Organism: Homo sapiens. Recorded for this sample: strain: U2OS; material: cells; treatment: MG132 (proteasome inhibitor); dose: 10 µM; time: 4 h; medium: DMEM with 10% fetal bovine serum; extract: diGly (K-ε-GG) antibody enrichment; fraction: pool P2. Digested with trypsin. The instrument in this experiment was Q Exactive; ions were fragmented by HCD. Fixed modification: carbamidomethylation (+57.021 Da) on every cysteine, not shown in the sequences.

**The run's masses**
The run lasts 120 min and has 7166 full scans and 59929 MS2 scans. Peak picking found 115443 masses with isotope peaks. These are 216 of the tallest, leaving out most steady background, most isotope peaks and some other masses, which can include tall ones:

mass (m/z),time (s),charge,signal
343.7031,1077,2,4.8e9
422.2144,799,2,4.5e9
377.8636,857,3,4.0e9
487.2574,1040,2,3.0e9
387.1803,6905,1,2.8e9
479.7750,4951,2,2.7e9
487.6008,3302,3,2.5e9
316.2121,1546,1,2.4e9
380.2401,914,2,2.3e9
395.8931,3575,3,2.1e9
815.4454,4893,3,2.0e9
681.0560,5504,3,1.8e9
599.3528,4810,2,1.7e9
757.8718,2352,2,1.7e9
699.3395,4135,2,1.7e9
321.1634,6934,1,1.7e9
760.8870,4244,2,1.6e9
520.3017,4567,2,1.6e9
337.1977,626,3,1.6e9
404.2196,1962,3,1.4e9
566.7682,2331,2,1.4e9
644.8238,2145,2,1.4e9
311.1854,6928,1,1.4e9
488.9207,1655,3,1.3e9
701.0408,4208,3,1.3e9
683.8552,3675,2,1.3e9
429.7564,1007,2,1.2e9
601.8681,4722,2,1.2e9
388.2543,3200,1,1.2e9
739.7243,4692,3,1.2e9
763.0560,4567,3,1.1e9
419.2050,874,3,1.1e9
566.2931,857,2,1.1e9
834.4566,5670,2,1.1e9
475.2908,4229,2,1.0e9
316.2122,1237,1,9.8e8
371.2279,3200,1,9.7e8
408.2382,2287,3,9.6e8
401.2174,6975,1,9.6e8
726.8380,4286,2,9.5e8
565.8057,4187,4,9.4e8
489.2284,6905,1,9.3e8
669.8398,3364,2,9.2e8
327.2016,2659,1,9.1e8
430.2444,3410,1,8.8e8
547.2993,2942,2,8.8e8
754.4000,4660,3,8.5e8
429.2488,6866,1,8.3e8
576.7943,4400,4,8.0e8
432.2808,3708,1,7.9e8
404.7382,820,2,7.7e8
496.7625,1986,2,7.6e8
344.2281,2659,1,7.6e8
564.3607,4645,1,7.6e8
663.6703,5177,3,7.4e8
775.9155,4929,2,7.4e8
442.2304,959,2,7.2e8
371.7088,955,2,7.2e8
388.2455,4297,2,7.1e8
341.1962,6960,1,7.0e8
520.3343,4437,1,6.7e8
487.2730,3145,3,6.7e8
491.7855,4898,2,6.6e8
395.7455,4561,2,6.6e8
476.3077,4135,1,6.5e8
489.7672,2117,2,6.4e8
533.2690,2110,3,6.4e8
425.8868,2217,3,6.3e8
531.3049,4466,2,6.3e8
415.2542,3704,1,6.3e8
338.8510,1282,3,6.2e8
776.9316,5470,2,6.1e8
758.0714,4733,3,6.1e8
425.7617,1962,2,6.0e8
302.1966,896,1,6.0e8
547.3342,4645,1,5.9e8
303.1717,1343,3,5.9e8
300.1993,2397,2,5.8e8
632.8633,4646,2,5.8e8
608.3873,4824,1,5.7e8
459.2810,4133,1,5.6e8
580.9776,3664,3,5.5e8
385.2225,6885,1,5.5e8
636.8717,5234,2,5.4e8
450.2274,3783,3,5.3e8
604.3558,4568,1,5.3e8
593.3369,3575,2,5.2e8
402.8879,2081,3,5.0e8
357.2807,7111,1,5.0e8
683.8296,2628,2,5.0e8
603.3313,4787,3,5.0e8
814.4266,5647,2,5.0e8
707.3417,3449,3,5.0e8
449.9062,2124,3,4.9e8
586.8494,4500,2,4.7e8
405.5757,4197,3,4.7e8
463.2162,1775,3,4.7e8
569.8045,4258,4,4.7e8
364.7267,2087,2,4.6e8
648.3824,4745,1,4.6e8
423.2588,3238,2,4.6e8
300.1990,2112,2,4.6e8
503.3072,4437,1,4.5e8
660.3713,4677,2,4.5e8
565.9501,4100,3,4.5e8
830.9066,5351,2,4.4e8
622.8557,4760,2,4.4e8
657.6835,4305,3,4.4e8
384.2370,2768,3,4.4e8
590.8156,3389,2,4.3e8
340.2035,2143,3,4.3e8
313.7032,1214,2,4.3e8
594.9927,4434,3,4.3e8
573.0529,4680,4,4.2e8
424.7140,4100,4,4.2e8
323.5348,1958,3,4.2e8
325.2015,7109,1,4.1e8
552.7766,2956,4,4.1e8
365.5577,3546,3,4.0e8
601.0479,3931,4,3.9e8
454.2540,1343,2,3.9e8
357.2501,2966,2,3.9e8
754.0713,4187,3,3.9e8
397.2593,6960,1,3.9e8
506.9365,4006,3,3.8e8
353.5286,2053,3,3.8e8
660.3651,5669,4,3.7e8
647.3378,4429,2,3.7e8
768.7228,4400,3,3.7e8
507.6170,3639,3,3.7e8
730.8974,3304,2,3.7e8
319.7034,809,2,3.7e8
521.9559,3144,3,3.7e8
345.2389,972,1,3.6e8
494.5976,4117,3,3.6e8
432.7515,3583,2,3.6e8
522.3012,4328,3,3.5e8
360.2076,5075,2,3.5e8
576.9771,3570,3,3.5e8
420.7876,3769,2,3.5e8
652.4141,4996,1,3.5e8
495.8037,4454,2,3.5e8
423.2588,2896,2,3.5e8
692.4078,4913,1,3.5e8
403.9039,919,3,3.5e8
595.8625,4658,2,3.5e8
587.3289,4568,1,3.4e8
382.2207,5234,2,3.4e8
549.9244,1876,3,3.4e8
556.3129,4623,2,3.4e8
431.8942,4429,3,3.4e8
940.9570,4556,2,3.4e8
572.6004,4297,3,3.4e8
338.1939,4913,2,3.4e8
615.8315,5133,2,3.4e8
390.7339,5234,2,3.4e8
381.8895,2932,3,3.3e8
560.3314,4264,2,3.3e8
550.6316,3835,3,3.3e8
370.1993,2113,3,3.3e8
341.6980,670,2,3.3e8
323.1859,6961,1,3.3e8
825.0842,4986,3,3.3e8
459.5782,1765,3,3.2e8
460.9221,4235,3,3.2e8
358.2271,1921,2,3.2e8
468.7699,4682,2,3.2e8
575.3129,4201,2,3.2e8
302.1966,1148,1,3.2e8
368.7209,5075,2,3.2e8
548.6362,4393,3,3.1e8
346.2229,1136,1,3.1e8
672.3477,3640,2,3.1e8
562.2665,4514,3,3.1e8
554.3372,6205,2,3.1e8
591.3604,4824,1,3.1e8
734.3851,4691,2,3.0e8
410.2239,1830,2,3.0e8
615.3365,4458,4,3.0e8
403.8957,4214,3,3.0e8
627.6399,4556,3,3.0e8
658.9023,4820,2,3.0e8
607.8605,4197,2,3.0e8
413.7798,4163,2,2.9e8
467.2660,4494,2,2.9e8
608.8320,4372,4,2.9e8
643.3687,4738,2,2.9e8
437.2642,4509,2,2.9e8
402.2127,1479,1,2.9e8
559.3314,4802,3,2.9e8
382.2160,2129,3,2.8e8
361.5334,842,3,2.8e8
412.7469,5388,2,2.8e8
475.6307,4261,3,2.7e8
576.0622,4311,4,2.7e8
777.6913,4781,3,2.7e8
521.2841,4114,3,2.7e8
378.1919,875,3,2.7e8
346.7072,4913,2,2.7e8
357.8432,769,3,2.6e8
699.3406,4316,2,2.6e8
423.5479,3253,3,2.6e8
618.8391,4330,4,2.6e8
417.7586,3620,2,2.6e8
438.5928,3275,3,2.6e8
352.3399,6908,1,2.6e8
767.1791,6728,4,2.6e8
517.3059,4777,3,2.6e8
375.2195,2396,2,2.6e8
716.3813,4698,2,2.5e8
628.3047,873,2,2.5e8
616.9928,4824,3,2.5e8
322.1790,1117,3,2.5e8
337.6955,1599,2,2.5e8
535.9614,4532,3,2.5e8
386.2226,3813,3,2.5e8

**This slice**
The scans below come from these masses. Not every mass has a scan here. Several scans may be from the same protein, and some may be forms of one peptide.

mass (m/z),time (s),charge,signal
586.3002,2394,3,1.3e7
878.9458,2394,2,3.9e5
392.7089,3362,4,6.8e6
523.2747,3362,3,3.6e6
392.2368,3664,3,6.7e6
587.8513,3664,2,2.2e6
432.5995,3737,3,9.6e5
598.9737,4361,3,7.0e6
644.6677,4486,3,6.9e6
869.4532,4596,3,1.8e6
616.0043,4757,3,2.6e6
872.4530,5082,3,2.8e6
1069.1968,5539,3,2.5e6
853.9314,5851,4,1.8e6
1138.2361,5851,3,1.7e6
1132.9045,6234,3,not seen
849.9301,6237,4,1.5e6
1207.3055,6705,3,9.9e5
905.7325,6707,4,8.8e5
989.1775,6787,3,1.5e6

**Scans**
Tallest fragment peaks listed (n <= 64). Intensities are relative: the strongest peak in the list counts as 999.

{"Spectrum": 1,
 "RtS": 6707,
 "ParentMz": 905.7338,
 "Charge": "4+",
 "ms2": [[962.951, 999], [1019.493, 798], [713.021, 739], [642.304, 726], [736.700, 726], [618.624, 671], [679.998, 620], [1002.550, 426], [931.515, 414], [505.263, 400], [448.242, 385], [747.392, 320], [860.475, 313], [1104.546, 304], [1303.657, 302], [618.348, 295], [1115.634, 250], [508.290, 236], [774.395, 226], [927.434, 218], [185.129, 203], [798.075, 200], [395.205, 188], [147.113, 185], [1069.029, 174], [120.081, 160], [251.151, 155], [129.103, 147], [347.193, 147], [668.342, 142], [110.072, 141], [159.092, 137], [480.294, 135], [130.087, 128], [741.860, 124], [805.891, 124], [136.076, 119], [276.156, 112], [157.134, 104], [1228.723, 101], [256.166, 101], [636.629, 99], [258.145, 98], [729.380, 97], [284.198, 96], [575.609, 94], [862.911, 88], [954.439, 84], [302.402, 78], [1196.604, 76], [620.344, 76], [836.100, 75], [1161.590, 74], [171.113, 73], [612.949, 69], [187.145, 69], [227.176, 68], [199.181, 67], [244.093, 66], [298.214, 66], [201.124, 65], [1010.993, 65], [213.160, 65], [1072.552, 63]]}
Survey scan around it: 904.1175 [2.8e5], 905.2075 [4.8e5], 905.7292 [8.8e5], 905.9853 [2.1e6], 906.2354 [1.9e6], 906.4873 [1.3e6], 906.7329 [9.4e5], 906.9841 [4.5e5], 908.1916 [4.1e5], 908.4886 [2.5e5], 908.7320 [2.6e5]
Fragment assignments: 147.113 y1, 276.156 y2, 347.193 y3, 448.242 y4, 505.263 y5, 618.348 y6, 747.392 y7, 860.475 y8, 931.515 y9, 1002.550 y10, 1115.634 y11, 1228.723 y12, 251.151 b2, 668.342 b12++, 741.860 b13++, 805.891 b14++, 862.911 b15++, 575.609 b15+++, 927.434 b16++, 618.624 b16+++, 962.951 b17++, 642.304 b17+++, 1019.493 b18++, 679.998 b18+++, 1069.029 b19++, 713.021 b19+++, 1104.546 b20++, 736.700 b20+++, 774.395 b21+++, 1196.604 b22++, 798.075 b22+++, 129.103 y1-H2O, 130.087 y1-NH3, 258.145 y2-H2O, 729.380 y7-H2O, 954.439 b17-NH3++, 157.134 AL-CO internal, 171.113 VA internal, 185.129 AL internal, 199.181 LI-CO internal, 201.124 VT internal, 213.160 LV internal, 227.176 LI internal, 244.093 NE internal, 256.166 ALA internal, 284.198 ALV internal, 298.214 LAL internal, 110.072 immonium H
Potential peptides: {"HLVTM[+15.9949]ATSEHVIM[+15.9949]QNEALVALALIAALELGTAEK": 0.99}

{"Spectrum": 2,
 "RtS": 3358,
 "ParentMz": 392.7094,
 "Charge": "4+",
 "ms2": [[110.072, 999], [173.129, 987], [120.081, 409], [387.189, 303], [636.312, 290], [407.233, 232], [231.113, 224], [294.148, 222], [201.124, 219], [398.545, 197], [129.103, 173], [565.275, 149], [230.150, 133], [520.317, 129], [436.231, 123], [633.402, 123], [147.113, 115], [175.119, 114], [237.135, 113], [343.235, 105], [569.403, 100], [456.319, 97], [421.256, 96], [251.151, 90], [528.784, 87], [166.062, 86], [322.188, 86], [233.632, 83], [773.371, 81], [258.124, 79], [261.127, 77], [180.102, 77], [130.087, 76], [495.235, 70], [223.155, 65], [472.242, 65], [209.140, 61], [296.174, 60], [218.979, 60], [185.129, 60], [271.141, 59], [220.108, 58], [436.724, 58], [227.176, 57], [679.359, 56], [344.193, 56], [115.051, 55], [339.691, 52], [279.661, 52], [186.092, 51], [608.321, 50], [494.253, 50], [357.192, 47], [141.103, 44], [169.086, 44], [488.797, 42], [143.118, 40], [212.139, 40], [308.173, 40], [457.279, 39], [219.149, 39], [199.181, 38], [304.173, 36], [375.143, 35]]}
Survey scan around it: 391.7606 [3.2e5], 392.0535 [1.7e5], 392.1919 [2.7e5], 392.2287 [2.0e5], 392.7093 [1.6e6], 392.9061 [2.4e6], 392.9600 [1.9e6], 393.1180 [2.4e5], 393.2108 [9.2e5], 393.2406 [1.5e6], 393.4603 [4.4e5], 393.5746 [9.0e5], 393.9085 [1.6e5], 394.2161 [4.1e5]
Fragment assignments: 175.119 y1, 322.188 y2, 436.231 y3, 565.275 y4, 636.312 y5, 773.371 y6, 387.189 y6++, 436.724 y7++, 472.242 y8++, 528.784 y9++, 398.545 y10+++, 258.124 b2-H2O, 357.192 b3-H2O, 494.253 b4-H2O, 495.235 b4-NH3, 608.321 b5-NH3, 304.173 b5-H2O++, 679.359 b6-NH3, 339.691 b6-H2O++, 185.129 LA internal, 209.140 VH-CO internal, 223.155 HL-CO internal, 237.135 VH internal, 251.151 HL internal, 308.173 AVH internal, 421.256 VHLA internal, 110.072 immonium H, 120.081 immonium F
Potential peptides: {"QFVHLAVHAENFR": 0.99}

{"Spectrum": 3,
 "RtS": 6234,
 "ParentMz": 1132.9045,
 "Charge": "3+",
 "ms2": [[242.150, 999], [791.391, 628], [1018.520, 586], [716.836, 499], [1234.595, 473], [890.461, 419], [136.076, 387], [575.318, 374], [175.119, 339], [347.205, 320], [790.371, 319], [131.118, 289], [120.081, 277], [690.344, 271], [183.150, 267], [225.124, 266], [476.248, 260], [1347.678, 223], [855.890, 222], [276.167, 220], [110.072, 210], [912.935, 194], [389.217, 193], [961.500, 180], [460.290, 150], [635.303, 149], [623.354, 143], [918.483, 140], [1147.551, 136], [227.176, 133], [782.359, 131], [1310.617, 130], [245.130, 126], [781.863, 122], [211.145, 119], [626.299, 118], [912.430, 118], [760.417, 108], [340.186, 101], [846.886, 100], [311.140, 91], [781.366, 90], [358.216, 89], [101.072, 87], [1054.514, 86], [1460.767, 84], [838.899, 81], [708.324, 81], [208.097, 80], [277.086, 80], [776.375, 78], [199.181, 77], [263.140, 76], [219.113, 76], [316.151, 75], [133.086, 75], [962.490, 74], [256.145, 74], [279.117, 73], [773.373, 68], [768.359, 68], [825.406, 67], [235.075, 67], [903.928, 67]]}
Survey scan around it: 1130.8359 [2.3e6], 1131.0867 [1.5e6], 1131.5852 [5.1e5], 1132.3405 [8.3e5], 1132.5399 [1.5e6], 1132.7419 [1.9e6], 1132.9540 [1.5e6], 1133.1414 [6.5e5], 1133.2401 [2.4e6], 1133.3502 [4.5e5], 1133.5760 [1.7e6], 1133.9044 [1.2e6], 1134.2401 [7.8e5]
Fragment assignments: 175.119 y1, 276.167 y2, 347.205 y3, 476.248 y4, 575.318 y5, 690.344 y6, 791.391 y7, 890.461 y8, 961.500 y9, 1018.520 y10, 1234.595 y12, 1347.678 y13, 1460.767 y14, 219.113 b2, 825.406 b8, 1054.514 b11, 635.303 b13++, 716.836 b14++, 790.371 b15++, 855.890 b16++, 912.430 b17++, 626.299 b13-H2O++, 708.324 b14-NH3++, 781.366 b15-H2O++, 781.863 b15-NH3++, 846.886 b16-H2O++, 903.928 b17-NH3++, 199.181 LL-CO internal, 227.176 LL internal, 279.117 FM internal, 311.140 YF internal, 316.151 VTD internal, 358.216 MLL internal, 101.072 immonium Q, 110.072 immonium H, 120.081 immonium F, 136.076 immonium Y, 782.359 b15-NH3++ isotope, 912.935 b17++ isotope
Potential peptides: {"FAAQAAHQGTASQYFMLLLLTDGAVTDVEATR": 0.99}

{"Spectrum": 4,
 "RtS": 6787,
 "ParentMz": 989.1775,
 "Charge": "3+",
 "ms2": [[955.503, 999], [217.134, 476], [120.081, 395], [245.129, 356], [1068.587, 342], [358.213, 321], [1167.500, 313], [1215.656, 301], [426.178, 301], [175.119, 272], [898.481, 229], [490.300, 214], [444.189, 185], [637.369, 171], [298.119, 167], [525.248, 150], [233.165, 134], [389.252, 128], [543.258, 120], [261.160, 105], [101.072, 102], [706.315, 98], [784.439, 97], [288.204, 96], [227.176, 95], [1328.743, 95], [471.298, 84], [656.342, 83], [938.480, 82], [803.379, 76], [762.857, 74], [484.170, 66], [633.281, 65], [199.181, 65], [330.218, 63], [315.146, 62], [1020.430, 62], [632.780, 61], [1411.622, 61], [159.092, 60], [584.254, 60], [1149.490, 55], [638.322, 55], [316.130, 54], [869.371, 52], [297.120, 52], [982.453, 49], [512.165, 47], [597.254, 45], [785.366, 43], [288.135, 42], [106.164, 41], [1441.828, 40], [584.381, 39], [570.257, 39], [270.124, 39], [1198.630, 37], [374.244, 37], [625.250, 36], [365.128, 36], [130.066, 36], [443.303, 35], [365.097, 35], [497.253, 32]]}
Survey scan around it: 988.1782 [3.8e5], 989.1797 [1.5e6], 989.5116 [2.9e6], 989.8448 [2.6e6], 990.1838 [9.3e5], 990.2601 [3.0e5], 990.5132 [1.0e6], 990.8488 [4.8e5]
Fragment assignments: 175.119 y1, 288.204 y2, 389.252 y3, 490.300 y4, 637.369 y5, 784.439 y6, 898.481 y7, 955.503 y8, 1068.587 y9, 1215.656 y10, 1328.743 y11, 1441.828 y12, 316.130 b2, 444.189 b3, 543.258 b4, 656.342 b5, 803.379 b6, 1020.430 b8, 1167.500 b9, 1411.622 b11, 938.480 y8-NH3, 1198.630 y10-NH3, 298.119 b2-H2O, 426.178 b3-H2O, 525.248 b4-H2O, 785.366 b6-H2O, 1149.490 b9-H2O, 288.135 a2, 199.181 LL-CO internal, 217.134 FP-CO internal, 227.176 LL internal, 233.165 FL-CO internal, 245.129 FP internal, 261.160 FL internal, 315.146 WQ internal, 358.213 PFL internal, 365.097 M[+15.9949]CG internal, 365.128 CGF internal, 374.244 FLL internal, 471.298 PFLL internal, 512.165 M[+15.9949]CGF internal, 584.381 PFLLL internal, 101.072 immonium Q, 120.081 immonium F, 159.092 immonium W
Potential peptides: {"EWQVLM[+15.9949]CGFPFLLLFLGNFFTTLR": 0.99}

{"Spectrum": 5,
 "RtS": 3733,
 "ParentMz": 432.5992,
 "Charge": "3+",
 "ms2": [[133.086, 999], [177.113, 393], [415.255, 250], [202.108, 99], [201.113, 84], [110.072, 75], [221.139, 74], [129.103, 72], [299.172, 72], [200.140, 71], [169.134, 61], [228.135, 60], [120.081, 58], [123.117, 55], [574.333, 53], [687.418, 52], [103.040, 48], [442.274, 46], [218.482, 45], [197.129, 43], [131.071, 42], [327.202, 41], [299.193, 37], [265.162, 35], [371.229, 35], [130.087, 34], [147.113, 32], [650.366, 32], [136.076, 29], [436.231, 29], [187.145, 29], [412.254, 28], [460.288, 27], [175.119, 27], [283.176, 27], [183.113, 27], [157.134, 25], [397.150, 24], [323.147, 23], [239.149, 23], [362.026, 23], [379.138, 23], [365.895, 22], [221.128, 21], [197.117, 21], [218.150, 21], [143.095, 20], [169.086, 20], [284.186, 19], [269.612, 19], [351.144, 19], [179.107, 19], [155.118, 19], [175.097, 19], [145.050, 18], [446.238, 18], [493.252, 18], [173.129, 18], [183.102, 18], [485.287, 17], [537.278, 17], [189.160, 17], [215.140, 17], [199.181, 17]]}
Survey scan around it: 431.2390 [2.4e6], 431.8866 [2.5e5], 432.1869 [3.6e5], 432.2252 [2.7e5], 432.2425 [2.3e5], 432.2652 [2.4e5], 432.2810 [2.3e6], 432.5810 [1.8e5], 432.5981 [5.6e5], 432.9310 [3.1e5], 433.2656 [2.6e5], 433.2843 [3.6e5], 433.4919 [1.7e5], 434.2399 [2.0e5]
Fragment assignments: 147.113 y1, 218.150 y2, 460.288 y3, 574.333 y4, 687.418 y5, 442.274 y7++, 228.135 b2, 299.172 b3, 412.254 b4, 129.103 y1-H2O, 130.087 y1-NH3, 200.140 a2
Potential peptides: {"NLAIPVINK[+114.0429]AK via the M+1 peak": 0.90}

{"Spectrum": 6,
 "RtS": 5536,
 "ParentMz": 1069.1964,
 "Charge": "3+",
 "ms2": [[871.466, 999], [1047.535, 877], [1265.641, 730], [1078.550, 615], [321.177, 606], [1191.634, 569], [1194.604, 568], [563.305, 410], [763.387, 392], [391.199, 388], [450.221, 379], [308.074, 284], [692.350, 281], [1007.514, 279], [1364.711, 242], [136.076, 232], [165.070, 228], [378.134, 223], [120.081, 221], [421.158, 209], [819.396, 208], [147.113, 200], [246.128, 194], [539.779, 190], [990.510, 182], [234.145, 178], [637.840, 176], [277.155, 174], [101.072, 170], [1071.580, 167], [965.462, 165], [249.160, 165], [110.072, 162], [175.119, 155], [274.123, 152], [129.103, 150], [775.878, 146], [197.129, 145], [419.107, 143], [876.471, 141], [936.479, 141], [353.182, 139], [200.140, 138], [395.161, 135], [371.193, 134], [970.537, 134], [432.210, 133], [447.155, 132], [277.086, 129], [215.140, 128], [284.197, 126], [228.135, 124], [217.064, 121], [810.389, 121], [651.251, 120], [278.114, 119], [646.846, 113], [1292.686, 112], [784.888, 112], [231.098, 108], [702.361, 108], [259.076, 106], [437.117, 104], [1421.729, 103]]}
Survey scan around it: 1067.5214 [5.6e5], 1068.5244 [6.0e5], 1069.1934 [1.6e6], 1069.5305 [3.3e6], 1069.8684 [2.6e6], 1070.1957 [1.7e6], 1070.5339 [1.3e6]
Fragment assignments: 147.113 y1, 234.145 y2, 321.177 y3, 450.221 y4, 563.305 y5, 692.350 y6, 763.387 y7, 876.471 y8, 990.510 y9, 1047.535 y10, 1194.604 y11, 1265.641 y12, 1364.711 y13, 284.197 b3, 936.479 b8, 1007.514 b9, 1078.550 b10, 539.779 b10++, 1191.634 b11, 1292.686 b12, 646.846 b12++, 1421.729 b13, 784.888 b14++, 129.103 y1-H2O, 432.210 y4-H2O, 637.840 b12-H2O++, 702.361 b13-H2O++, 775.878 b14-H2O++, 197.129 LT-H2O internal, 200.140 NL-CO internal, 215.140 LT internal, 228.135 NL internal, 231.098 TE internal, 246.128 CL-CO internal, 259.076 EM[+15.9949]-H2O internal, 274.123 CL internal, 277.086 EM[+15.9949] internal, 308.074 M[+15.9949]C internal, 378.134 TEM[+15.9949] internal, 419.107 EM[+15.9949]C-H2O internal, 421.158 M[+15.9949]CL internal, 437.117 EM[+15.9949]C internal, 101.072 immonium Q, 110.072 immonium H, 120.081 immonium F
Potential peptides: {"LLGIHCQNAALTEM[+15.9949]CLVAFGNLAELESSK": 0.99}

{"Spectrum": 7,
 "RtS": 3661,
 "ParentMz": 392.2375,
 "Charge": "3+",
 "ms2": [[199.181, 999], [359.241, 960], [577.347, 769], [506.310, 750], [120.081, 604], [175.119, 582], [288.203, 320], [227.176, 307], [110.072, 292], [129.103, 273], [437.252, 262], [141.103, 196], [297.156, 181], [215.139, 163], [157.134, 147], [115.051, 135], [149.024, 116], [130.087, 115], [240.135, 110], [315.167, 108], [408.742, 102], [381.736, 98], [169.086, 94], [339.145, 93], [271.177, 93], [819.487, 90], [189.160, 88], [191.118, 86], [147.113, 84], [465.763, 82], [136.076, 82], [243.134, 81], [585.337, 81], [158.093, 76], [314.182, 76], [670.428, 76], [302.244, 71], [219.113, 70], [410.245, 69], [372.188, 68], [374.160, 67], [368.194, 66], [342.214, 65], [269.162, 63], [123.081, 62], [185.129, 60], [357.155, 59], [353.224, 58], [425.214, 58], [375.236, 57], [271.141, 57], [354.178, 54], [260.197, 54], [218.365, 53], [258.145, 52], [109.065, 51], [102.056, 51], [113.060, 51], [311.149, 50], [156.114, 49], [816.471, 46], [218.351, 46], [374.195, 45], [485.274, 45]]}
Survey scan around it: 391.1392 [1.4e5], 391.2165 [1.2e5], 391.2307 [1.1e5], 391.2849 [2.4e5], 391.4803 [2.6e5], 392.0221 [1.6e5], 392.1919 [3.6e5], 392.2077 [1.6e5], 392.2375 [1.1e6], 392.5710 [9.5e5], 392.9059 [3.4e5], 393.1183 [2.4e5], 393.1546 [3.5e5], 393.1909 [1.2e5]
Fragment assignments: 175.119 y1, 288.203 y2, 359.241 y3, 506.310 y4, 577.347 y5, 819.487 y6, 410.245 y6++, 227.176 b2, 816.471 b6, 158.093 y1-NH3, 271.177 y2-NH3, 342.214 y3-NH3, 465.763 y7-H2O++, 199.181 a2, 157.134 AI-CO internal, 185.129 AI internal, 191.118 AF-CO internal, 215.139 LE-CO internal, 219.113 AF internal, 243.134 LE internal, 314.182 K[+114.0429]A internal, 354.178 EK[+114.0429]-H2O internal, 372.188 EK[+114.0429] internal, 485.274 LEK[+114.0429] internal, 102.056 immonium E, 120.081 immonium F
Potential peptides: {"LLEK[+114.0429]AFAIR": 0.99}

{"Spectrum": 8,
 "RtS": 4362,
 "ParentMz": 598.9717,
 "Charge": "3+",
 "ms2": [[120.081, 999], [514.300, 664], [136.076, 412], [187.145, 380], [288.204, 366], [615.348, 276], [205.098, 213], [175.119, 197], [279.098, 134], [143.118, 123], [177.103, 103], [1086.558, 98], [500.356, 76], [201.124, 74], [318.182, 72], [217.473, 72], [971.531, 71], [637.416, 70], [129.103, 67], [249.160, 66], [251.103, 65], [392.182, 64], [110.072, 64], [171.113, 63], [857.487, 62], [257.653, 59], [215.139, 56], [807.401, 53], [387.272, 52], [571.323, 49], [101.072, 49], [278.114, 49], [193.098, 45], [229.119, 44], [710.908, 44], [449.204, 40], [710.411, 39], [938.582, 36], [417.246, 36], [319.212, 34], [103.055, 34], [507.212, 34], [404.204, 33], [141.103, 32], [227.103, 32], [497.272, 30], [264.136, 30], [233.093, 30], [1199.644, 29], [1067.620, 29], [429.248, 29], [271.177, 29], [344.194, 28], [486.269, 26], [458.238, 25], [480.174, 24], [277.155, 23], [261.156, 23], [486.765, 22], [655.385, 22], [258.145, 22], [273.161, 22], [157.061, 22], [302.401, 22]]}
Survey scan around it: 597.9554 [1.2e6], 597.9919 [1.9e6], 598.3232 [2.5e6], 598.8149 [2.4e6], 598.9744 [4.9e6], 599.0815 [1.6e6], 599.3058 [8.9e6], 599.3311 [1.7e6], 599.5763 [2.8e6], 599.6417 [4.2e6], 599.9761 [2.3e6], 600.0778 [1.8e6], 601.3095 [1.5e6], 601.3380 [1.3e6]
Fragment assignments: 175.119 y1, 288.204 y2, 417.246 y3, 514.300 y4, 257.653 y4++, 615.348 y5, 857.487 y6, 429.248 y6++, 971.531 y7, 486.269 y7++, 1086.558 y8, 1199.644 y9, 205.098 b2, 318.182 b3, 271.177 y2-NH3, 497.272 y4-NH3, 177.103 a2, 143.118 GI-CO internal, 171.113 GI internal, 201.124 DI-CO internal, 227.103 PE internal, 229.119 DI internal, 249.160 IY-CO internal, 251.103 YD-CO internal, 277.155 IY internal, 279.098 YD internal, 344.194 K[+114.0429]T internal, 392.182 IYD internal, 449.204 GIYD internal, 458.238 NK[+114.0429]T internal, 507.212 YDID internal, 120.081 immonium F, 136.076 immonium Y
Potential peptides: {"FGIYDIDNK[+114.0429]TPELR": 0.99}

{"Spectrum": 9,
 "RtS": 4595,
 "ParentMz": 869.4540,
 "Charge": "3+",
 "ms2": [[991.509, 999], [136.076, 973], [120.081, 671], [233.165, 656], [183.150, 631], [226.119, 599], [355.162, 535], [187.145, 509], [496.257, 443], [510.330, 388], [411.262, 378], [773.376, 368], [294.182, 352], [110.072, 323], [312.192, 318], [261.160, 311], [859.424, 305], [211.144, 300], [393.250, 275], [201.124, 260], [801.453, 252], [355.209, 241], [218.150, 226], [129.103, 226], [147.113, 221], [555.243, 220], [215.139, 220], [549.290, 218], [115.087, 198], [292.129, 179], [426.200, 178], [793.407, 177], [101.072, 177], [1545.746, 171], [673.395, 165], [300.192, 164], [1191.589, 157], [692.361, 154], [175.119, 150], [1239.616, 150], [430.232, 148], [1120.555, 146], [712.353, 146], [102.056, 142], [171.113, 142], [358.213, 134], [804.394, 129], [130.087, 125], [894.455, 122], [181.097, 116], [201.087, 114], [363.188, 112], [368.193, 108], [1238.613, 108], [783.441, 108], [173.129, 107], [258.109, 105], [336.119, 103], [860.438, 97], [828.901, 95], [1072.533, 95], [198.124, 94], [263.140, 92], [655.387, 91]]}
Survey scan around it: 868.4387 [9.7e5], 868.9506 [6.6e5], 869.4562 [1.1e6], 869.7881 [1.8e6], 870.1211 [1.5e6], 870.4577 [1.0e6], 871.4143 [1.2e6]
Fragment assignments: 147.113 y1, 363.188 y3, 692.361 y5, 793.407 y6, 894.455 y7, 991.509 y8, 496.257 y8++, 1120.555 y9, 1191.589 y10, 1545.746 y13, 773.376 y13++, 261.160 b2, 358.213 b3, 129.103 y1-H2O, 130.087 y1-NH3, 1238.613 y21-NH3++, 233.165 a2, 294.182 PIT-H2O internal, 300.192 TVV internal, 312.192 PIT internal, 355.162 PQE internal, 411.262 PITV internal, 426.200 PQEA internal, 510.330 PITVV internal, 555.243 PQEAE internal, 673.395 PITVVY internal, 101.072 immonium Q, 102.056 immonium E, 120.081 immonium F, 136.076 immonium Y
Potential peptides: {"LFPITVVYQPQEAEPTTSK[+114.0429]SEK": 0.99}

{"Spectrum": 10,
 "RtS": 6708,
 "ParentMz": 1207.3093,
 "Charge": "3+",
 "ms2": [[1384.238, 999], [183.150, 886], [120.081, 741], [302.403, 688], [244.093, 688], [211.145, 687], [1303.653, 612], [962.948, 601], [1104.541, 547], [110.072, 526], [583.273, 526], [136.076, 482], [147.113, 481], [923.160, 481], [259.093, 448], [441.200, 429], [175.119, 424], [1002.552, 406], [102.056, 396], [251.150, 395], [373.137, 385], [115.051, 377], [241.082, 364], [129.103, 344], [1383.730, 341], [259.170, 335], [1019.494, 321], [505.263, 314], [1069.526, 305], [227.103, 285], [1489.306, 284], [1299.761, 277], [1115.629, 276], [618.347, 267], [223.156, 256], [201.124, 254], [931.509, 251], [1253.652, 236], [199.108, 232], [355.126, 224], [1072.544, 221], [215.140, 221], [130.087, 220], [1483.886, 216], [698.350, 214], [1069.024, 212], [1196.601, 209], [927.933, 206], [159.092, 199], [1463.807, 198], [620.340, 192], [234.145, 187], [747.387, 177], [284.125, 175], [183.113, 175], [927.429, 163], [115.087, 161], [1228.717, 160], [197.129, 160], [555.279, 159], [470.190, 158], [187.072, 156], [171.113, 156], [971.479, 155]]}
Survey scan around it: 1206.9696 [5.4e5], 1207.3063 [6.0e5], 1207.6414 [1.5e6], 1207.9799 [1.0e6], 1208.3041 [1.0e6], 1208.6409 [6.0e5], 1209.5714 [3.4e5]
Same neutral mass as scan 1, in a different charge state and at about the same time. Recurring here: scan 1's y1, y5, y6, y7, y9, y10, y11 and y12.
Fragment assignments: 147.113 y1, 505.263 y5, 618.347 y6, 747.387 y7, 931.509 y9, 1002.552 y10, 1115.629 y11, 1228.717 y12, 1299.761 y13, 1483.886 y15, 251.150 b2, 927.429 b16++, 962.948 b17++, 1019.494 b18++, 1069.024 b19++, 1104.541 b20++, 1196.601 b22++, 129.103 y1-H2O, 130.087 y1-NH3, 223.156 a2, 102.056 immonium E, 110.072 immonium H, 927.933 b16++ isotope, 1069.526 b19++ isotope
Potential peptides: {"HLVTM[+15.9949]ATSEHVIM[+15.9949]QNEALVALALIAALELGTAEK": 0.90}

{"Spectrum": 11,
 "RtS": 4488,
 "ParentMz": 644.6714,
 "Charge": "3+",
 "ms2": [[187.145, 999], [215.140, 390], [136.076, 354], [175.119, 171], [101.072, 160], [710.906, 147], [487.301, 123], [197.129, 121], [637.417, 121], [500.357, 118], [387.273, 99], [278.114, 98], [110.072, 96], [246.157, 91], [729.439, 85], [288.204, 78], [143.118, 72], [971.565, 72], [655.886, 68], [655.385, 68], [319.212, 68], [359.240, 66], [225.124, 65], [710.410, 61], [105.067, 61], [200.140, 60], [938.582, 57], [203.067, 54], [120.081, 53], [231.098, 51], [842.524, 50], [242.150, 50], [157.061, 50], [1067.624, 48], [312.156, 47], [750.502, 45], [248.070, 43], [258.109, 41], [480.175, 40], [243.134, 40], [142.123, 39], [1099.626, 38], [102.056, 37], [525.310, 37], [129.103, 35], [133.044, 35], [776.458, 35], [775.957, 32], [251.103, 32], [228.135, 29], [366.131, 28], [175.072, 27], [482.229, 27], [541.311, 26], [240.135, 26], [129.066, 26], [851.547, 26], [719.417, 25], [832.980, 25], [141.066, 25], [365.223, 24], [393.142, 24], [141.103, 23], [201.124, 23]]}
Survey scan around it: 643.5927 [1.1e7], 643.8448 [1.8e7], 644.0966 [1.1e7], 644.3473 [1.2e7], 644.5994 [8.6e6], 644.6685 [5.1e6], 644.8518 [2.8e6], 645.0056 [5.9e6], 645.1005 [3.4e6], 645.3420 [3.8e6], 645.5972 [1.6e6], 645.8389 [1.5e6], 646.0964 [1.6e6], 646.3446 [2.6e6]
Fragment assignments: 175.119 y1, 246.157 y2, 359.240 y3, 487.301 y4, 729.439 y5, 365.223 y5++, 842.524 y6, 971.565 y7, 1099.626 y8, 243.134 b2, 541.311 y8-H2O++, 225.124 b2-H2O, 312.156 b3-H2O, 102.056 a1, 215.140 a2, 101.072 immonium Q, 133.044 immonium C(cam)
Potential peptides: {"ELSCTELQELK[+114.0429]QLAR": 0.90}

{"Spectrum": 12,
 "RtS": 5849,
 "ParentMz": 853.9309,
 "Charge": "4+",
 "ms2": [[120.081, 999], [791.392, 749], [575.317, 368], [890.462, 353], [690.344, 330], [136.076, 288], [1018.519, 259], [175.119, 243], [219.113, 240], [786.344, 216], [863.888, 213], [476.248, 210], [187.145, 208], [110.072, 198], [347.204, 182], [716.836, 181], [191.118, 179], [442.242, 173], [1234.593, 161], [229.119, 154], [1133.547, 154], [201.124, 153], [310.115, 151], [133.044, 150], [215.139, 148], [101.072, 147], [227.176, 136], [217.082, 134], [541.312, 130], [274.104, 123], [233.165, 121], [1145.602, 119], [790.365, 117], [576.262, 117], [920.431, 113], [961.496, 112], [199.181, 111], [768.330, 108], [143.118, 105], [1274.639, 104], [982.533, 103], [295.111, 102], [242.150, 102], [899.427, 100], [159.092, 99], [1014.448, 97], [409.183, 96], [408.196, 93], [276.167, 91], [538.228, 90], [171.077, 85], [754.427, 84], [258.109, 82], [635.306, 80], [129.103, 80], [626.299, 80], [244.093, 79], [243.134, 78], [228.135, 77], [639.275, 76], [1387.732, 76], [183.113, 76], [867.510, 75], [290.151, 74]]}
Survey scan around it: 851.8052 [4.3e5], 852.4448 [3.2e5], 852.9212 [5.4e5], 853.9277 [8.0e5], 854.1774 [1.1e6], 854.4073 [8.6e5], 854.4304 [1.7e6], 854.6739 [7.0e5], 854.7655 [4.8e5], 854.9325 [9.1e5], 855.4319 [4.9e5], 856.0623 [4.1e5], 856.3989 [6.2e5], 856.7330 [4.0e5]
Against scan 3, the neutral mass is about 16.00 Da heavier. The peaks in common include that scan's y4, y5, y6, y7, y8, y9, y10 and y12. Moved by the same mass, divided by the ion's charge: scan 3's b16++ to 863.888, b17++ to 920.431.
Fragment assignments: 175.119 y1, 276.167 y2, 347.204 y3, 476.248 y4, 575.317 y5, 690.344 y6, 791.392 y7, 890.462 y8, 961.496 y9, 1018.519 y10, 1133.547 y11, 1234.593 y12, 219.113 b2, 290.151 b3, 635.306 b13++, 716.836 b14++, 790.365 b15++, 863.888 b16++, 920.431 b17++, 626.299 b13-H2O++, 191.118 a2, 183.113 VT-H2O internal, 187.145 LT-CO internal, 199.181 LL-CO internal, 201.124 VT internal, 215.139 LT internal, 217.082 TD internal, 227.176 LL internal, 228.135 GAV internal, 229.119 VE internal, 244.093 DGA internal, 274.104 TDG internal, 295.111 FM[+15.9949] internal, 408.196 FM[+15.9949]L internal, 101.072 immonium Q, 110.072 immonium H, 120.081 immonium F, 136.076 immonium Y
Potential peptides: {"FAAQAAHQGTASQYFM[+15.9949]LLLLTDGAVTDVEATR": 0.99}

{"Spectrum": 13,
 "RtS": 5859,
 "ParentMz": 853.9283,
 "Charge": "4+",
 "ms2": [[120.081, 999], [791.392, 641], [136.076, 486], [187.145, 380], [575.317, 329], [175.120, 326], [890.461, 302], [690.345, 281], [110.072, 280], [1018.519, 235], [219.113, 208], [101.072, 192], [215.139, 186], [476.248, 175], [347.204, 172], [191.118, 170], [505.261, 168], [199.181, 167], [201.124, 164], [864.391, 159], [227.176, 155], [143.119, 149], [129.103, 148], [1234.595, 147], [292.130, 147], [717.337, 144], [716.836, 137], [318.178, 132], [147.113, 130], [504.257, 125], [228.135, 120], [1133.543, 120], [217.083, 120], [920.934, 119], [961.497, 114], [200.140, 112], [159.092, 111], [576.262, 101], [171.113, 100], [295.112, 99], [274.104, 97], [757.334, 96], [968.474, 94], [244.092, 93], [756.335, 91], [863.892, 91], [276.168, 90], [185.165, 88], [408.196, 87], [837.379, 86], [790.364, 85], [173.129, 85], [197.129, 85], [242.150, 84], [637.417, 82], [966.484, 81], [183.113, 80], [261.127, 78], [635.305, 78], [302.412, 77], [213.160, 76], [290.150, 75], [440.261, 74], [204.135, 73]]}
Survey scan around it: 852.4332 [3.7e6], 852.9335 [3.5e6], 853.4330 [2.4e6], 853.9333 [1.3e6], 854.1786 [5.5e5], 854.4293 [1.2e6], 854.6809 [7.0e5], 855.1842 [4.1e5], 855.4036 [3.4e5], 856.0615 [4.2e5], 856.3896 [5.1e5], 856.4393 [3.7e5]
The same precursor as scan 12 and at about the same time. Recurring here: that scan's y5, y6, y7, y8, y9, y10, y11 and y12.
Fragment assignments: 175.120 y1, 276.168 y2, 347.204 y3, 476.248 y4, 575.317 y5, 690.345 y6, 791.392 y7, 890.461 y8, 961.497 y9, 1018.519 y10, 1133.543 y11, 1234.595 y12, 219.113 b2, 290.150 b3, 635.305 b13++, 716.836 b14++, 790.364 b15++, 863.892 b16++, 191.118 a2, 143.119 AV-CO internal, 171.113 AV internal, 173.129 VT-CO internal, 183.113 VT-H2O internal, 187.145 LT-CO internal, 197.129 LT-H2O internal, 199.181 LL-CO internal, 201.124 VT internal, 215.139 LT internal, 217.083 TD internal, 227.176 LL internal, 228.135 GAV internal, 244.092 DGA internal, 261.127 M[+15.9949]L internal, 274.104 TDG internal, 292.130 QY internal, 295.112 FM[+15.9949] internal, 408.196 FM[+15.9949]L internal, 101.072 immonium Q, 110.072 immonium H, 120.081 immonium F, 136.076 immonium Y, 717.337 b14++ isotope, 864.391 b16++ isotope
Potential peptides: {"FAAQAAHQGTASQYFM[+15.9949]LLLLTDGAVTDVEATR": 0.99}

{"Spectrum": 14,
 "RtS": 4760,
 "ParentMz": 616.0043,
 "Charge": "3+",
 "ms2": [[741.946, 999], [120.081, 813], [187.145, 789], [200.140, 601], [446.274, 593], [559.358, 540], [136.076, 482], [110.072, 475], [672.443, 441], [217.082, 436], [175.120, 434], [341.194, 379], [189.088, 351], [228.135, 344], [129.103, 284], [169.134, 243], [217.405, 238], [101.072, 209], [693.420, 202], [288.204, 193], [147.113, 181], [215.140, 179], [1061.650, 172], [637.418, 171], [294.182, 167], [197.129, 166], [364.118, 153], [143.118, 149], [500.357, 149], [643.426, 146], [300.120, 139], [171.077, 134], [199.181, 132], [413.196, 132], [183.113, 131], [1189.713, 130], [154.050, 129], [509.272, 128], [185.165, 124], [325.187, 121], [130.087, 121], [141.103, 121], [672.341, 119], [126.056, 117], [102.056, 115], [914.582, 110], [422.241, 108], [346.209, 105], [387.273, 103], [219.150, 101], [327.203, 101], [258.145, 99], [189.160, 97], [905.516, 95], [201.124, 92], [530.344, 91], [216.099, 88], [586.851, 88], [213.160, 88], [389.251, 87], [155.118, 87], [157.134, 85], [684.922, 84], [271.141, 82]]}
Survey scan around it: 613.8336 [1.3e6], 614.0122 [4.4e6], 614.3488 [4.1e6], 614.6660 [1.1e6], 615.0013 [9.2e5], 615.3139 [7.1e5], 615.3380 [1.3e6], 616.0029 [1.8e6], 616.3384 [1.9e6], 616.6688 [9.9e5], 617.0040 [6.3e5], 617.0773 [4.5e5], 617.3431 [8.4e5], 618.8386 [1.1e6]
Fragment assignments: 175.120 y1, 288.204 y2, 389.251 y3, 446.274 y4, 559.358 y5, 672.443 y6, 914.582 y7, 1061.650 y8, 1189.713 y9, 693.420 y11++, 741.946 y12++, 217.082 b2, 364.118 b3, 586.851 y9-NH3++, 300.120 b3-CH4SO, 189.088 a2, 294.182 PPV internal, 325.187 PVQ internal, 422.241 PPVQ internal, 101.072 immonium Q, 102.056 immonium E, 120.081 immonium F
Potential peptides: {"SEM[+15.9949]PPVQFK[+114.0429]LLGTLR": 0.99}

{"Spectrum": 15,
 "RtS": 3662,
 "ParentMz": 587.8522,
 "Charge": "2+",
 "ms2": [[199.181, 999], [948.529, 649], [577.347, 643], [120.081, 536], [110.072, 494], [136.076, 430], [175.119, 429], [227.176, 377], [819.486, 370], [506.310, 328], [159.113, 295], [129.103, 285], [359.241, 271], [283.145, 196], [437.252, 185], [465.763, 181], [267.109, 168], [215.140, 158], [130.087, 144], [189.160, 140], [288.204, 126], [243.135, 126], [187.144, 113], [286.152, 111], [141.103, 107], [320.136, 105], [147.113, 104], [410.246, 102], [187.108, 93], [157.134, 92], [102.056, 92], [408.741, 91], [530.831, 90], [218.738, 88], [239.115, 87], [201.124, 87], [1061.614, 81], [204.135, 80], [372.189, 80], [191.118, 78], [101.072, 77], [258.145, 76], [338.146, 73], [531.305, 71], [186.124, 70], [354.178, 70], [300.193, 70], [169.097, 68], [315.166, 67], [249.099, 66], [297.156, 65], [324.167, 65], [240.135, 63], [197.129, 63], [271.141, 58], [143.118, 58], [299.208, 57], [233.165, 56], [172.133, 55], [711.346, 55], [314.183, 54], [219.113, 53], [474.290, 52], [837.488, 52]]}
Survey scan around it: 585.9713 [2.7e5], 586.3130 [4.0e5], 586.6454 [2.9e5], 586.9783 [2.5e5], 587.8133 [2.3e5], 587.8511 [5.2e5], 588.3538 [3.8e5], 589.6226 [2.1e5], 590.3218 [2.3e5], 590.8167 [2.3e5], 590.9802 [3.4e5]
The same neutral mass as scan 7, at another charge and at about the same time. Shared peaks include that scan's b2, y1, y2, y3, y4, y5, y6 and y6++.
Fragment assignments: 175.119 y1, 288.204 y2, 359.241 y3, 506.310 y4, 577.347 y5, 819.486 y6, 410.246 y6++, 948.529 y7, 1061.614 y8, 531.305 y8++, 227.176 b2, 465.763 y7-H2O++, 199.181 a2, 191.118 AF-CO internal, 215.140 LE-CO internal, 219.113 AF internal, 243.135 LE internal, 314.183 K[+114.0429]A internal, 354.178 EK[+114.0429]-H2O internal, 372.189 EK[+114.0429] internal, 102.056 immonium E, 120.081 immonium F
Potential peptides: {"LLEK[+114.0429]AFAIR": 0.99}

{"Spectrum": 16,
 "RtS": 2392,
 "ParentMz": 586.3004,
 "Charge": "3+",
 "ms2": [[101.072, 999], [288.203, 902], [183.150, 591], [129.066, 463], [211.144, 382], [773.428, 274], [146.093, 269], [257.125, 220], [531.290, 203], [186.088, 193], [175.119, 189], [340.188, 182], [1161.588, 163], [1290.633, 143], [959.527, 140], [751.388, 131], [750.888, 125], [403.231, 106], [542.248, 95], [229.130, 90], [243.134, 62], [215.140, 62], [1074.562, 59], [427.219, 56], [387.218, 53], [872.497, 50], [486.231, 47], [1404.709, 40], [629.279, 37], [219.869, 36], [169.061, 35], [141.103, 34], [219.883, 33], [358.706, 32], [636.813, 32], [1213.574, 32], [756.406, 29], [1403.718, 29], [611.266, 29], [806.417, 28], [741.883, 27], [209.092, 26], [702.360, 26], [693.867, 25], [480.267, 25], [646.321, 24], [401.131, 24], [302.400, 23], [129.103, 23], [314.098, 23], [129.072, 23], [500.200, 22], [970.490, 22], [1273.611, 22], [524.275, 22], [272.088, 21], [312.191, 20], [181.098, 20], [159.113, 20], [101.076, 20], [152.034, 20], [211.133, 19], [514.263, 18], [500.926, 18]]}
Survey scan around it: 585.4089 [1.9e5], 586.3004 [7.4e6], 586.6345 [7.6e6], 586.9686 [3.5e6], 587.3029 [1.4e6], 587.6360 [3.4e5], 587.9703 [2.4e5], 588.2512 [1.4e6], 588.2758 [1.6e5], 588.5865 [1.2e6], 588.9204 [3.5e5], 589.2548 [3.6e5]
Fragment assignments: 175.119 y1, 288.203 y2, 403.231 y3, 531.290 y4, 773.428 y5, 387.218 y5++, 872.497 y6, 959.527 y7, 480.267 y7++, 1074.562 y8, 1161.588 y9, 1290.633 y10, 1403.718 y11, 702.360 y11++, 750.888 y12++, 500.926 y12+++, 129.066 b2, 257.125 b3, 514.263 y4-NH3, 756.406 y5-NH3, 1273.611 y10-NH3, 636.813 y10-H2O++, 741.883 y12-H2O++, 101.072 a2, 229.130 a3, 183.150 PL-CO internal, 186.088 GQ internal, 211.144 PL internal, 215.140 LE-CO internal, 243.134 LE internal, 340.188 PLE internal, 427.219 PLES internal, 486.231 K[+114.0429]QD internal, 542.248 PLESD internal, 629.279 PLESDS internal, 751.388 y12++ isotope
Potential peptides: {"AGQPLESDSVK[+114.0429]QDIR": 0.99}

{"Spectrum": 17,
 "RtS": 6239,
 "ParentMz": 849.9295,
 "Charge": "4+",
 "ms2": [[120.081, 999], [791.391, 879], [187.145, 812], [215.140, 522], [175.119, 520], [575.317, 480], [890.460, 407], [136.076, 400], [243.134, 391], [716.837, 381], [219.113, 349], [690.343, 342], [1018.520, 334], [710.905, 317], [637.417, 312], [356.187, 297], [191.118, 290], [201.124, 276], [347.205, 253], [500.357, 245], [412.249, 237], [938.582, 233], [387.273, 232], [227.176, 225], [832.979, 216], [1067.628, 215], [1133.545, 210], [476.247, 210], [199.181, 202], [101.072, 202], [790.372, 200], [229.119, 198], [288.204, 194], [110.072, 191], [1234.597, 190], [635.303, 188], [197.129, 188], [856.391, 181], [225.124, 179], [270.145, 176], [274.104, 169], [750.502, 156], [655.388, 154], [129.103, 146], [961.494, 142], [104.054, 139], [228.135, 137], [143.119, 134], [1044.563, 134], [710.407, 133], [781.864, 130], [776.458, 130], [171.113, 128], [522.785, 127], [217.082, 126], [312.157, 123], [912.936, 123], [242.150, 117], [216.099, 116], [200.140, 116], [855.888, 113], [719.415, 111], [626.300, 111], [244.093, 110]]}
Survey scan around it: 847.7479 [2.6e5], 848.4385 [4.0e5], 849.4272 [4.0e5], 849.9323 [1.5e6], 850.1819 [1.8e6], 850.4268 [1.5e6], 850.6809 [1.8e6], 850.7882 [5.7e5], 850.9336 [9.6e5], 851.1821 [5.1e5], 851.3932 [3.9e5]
The same neutral mass as scan 3, at another charge and at about the same time. Recurring here: scan 3's y4, y5, y6, y7, y8, y9, y10 and y12.
Fragment assignments: 175.119 y1, 347.205 y3, 476.247 y4, 575.317 y5, 690.343 y6, 791.391 y7, 890.460 y8, 961.494 y9, 1018.520 y10, 1133.545 y11, 1234.597 y12, 219.113 b2, 635.303 b13++, 716.837 b14++, 790.372 b15++, 855.888 b16++, 626.300 b13-H2O++, 781.864 b15-NH3++, 191.118 a2, 143.119 AV-CO internal, 171.113 AV internal, 187.145 LT-CO internal, 197.129 LT-H2O internal, 199.181 LL-CO internal, 201.124 VT internal, 215.140 LT internal, 216.099 SQ internal, 217.082 TD internal, 227.176 LL internal, 228.135 GAV internal, 229.119 VE internal, 244.093 DGA internal, 274.104 TDG internal, 101.072 immonium Q, 104.054 immonium M, 110.072 immonium H, 120.081 immonium F, 136.076 immonium Y, 856.391 b16++ isotope
Potential peptides: {"FAAQAAHQGTASQYFMLLLLTDGAVTDVEATR": 0.99}

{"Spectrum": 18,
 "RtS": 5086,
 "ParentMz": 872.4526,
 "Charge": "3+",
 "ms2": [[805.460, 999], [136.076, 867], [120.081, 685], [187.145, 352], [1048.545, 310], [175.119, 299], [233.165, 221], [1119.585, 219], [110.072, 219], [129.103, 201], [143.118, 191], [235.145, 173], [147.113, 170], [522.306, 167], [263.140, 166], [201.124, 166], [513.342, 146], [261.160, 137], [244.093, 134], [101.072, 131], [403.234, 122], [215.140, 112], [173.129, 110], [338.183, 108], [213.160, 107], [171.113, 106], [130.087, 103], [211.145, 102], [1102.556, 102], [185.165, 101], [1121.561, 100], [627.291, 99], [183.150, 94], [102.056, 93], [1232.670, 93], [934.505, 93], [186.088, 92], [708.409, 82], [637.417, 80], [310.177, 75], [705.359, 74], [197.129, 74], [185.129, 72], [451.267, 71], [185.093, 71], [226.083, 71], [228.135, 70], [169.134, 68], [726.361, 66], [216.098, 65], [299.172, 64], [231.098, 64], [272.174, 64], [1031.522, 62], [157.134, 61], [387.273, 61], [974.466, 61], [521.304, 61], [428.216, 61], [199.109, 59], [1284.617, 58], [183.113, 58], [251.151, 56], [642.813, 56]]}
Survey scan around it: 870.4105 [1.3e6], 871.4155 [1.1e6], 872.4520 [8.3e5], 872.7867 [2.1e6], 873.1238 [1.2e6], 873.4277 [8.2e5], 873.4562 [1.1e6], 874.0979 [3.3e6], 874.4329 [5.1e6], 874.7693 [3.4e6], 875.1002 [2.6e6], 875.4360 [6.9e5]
Fragment assignments: 175.119 y1, 338.183 y2, 451.267 y3, 522.306 y4, 708.409 y6, 805.460 y7, 403.234 y7++, 934.505 y8, 1048.545 y9, 1119.585 y10, 1232.670 y11, 201.124 b2, 705.359 b5, 1121.561 b9, 1284.617 b10, 642.813 b10++, 1031.522 y9-NH3, 1102.556 y10-NH3, 183.113 b2-H2O, 173.129 a2, 143.118 VA-CO internal, 157.134 LA-CO internal, 171.113 VA internal, 185.093 PS internal, 185.129 LA internal, 185.165 VL-CO internal, 186.088 AN internal, 213.160 VL internal, 216.098 NE-CO internal, 226.083 NE-H2O internal, 231.098 TE internal, 235.145 VY-CO internal, 244.093 NE internal, 263.140 VY internal, 299.172 LAN internal, 428.216 LANE internal, 102.056 immonium E, 120.081 immonium F, 136.076 immonium Y
Potential peptides: {"VTDK[+114.0429]FTESVYVLANEPSVALYR": 0.99}

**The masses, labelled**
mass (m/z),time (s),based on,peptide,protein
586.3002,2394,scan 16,AGQPLESDSVK[+114.0429]QDIR,TBC1D24
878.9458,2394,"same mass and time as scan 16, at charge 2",AGQPLESDSVK[+114.0429]QDIR,TBC1D24
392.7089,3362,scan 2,QFVHLAVHAENFR,TBC1D24
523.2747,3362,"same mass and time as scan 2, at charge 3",QFVHLAVHAENFR,TBC1D24
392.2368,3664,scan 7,LLEK[+114.0429]AFAIR,TBC1D24
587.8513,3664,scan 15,LLEK[+114.0429]AFAIR,TBC1D24
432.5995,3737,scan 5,NLAIPVINK[+114.0429]AK via the M+1 peak,RAP1GDS1
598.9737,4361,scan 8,FGIYDIDNK[+114.0429]TPELR,CPNE1
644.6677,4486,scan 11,ELSCTELQELK[+114.0429]QLAR,TBC1D24
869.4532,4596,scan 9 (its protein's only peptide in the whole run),LFPITVVYQPQEAEPTTSK[+114.0429]SEK,DHX34 (rests on one peptide)
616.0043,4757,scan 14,SEM[+15.9949]PPVQFK[+114.0429]LLGTLR,RAP1GDS1
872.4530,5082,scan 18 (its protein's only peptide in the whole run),VTDK[+114.0429]FTESVYVLANEPSVALYR,BORCS8 (rests on one peptide)
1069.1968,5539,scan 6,LLGIHCQNAALTEM[+15.9949]CLVAFGNLAELESSK,RAP1GDS1
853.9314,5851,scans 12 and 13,FAAQAAHQGTASQYFM[+15.9949]LLLLTDGAVTDVEATR,CPNE1
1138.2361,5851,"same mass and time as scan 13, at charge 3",FAAQAAHQGTASQYFM[+15.9949]LLLLTDGAVTDVEATR,CPNE1
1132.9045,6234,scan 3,FAAQAAHQGTASQYFMLLLLTDGAVTDVEATR,CPNE1
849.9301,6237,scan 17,FAAQAAHQGTASQYFMLLLLTDGAVTDVEATR,CPNE1
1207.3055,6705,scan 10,HLVTM[+15.9949]ATSEHVIM[+15.9949]QNEALVALALIAALELGTAEK,RAP1GDS1
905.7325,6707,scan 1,HLVTM[+15.9949]ATSEHVIM[+15.9949]QNEALVALALIAALELGTAEK,RAP1GDS1
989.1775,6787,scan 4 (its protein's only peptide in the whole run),EWQVLM[+15.9949]CGFPFLLLFLGNFFTTLR,TMEM120A (rests on one peptide)

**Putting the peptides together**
- Scans 1, 5, 6, 10 and 14: 4 peptides of Rap1 GTPase-GDP dissociation stimulator 1 (RAP1GDS1, P52306). These scans cover residues 188-216, 387-397, 413-427 and 494-527 of its 607 residues.
- Scans 2, 7, 11, 15 and 16: 4 peptides of TBC1 domain family member 24 (TBC1D24, Q9ULP9). These scans cover residues 26-40, 256-270, 285-293 and 329-341 of its 559 residues.
- Scans 3, 8, 12, 13 and 17: 2 peptides of Copine-1 (CPNE1, Q99829). These scans cover residues 76-89 and 401-432 of its 537 residues.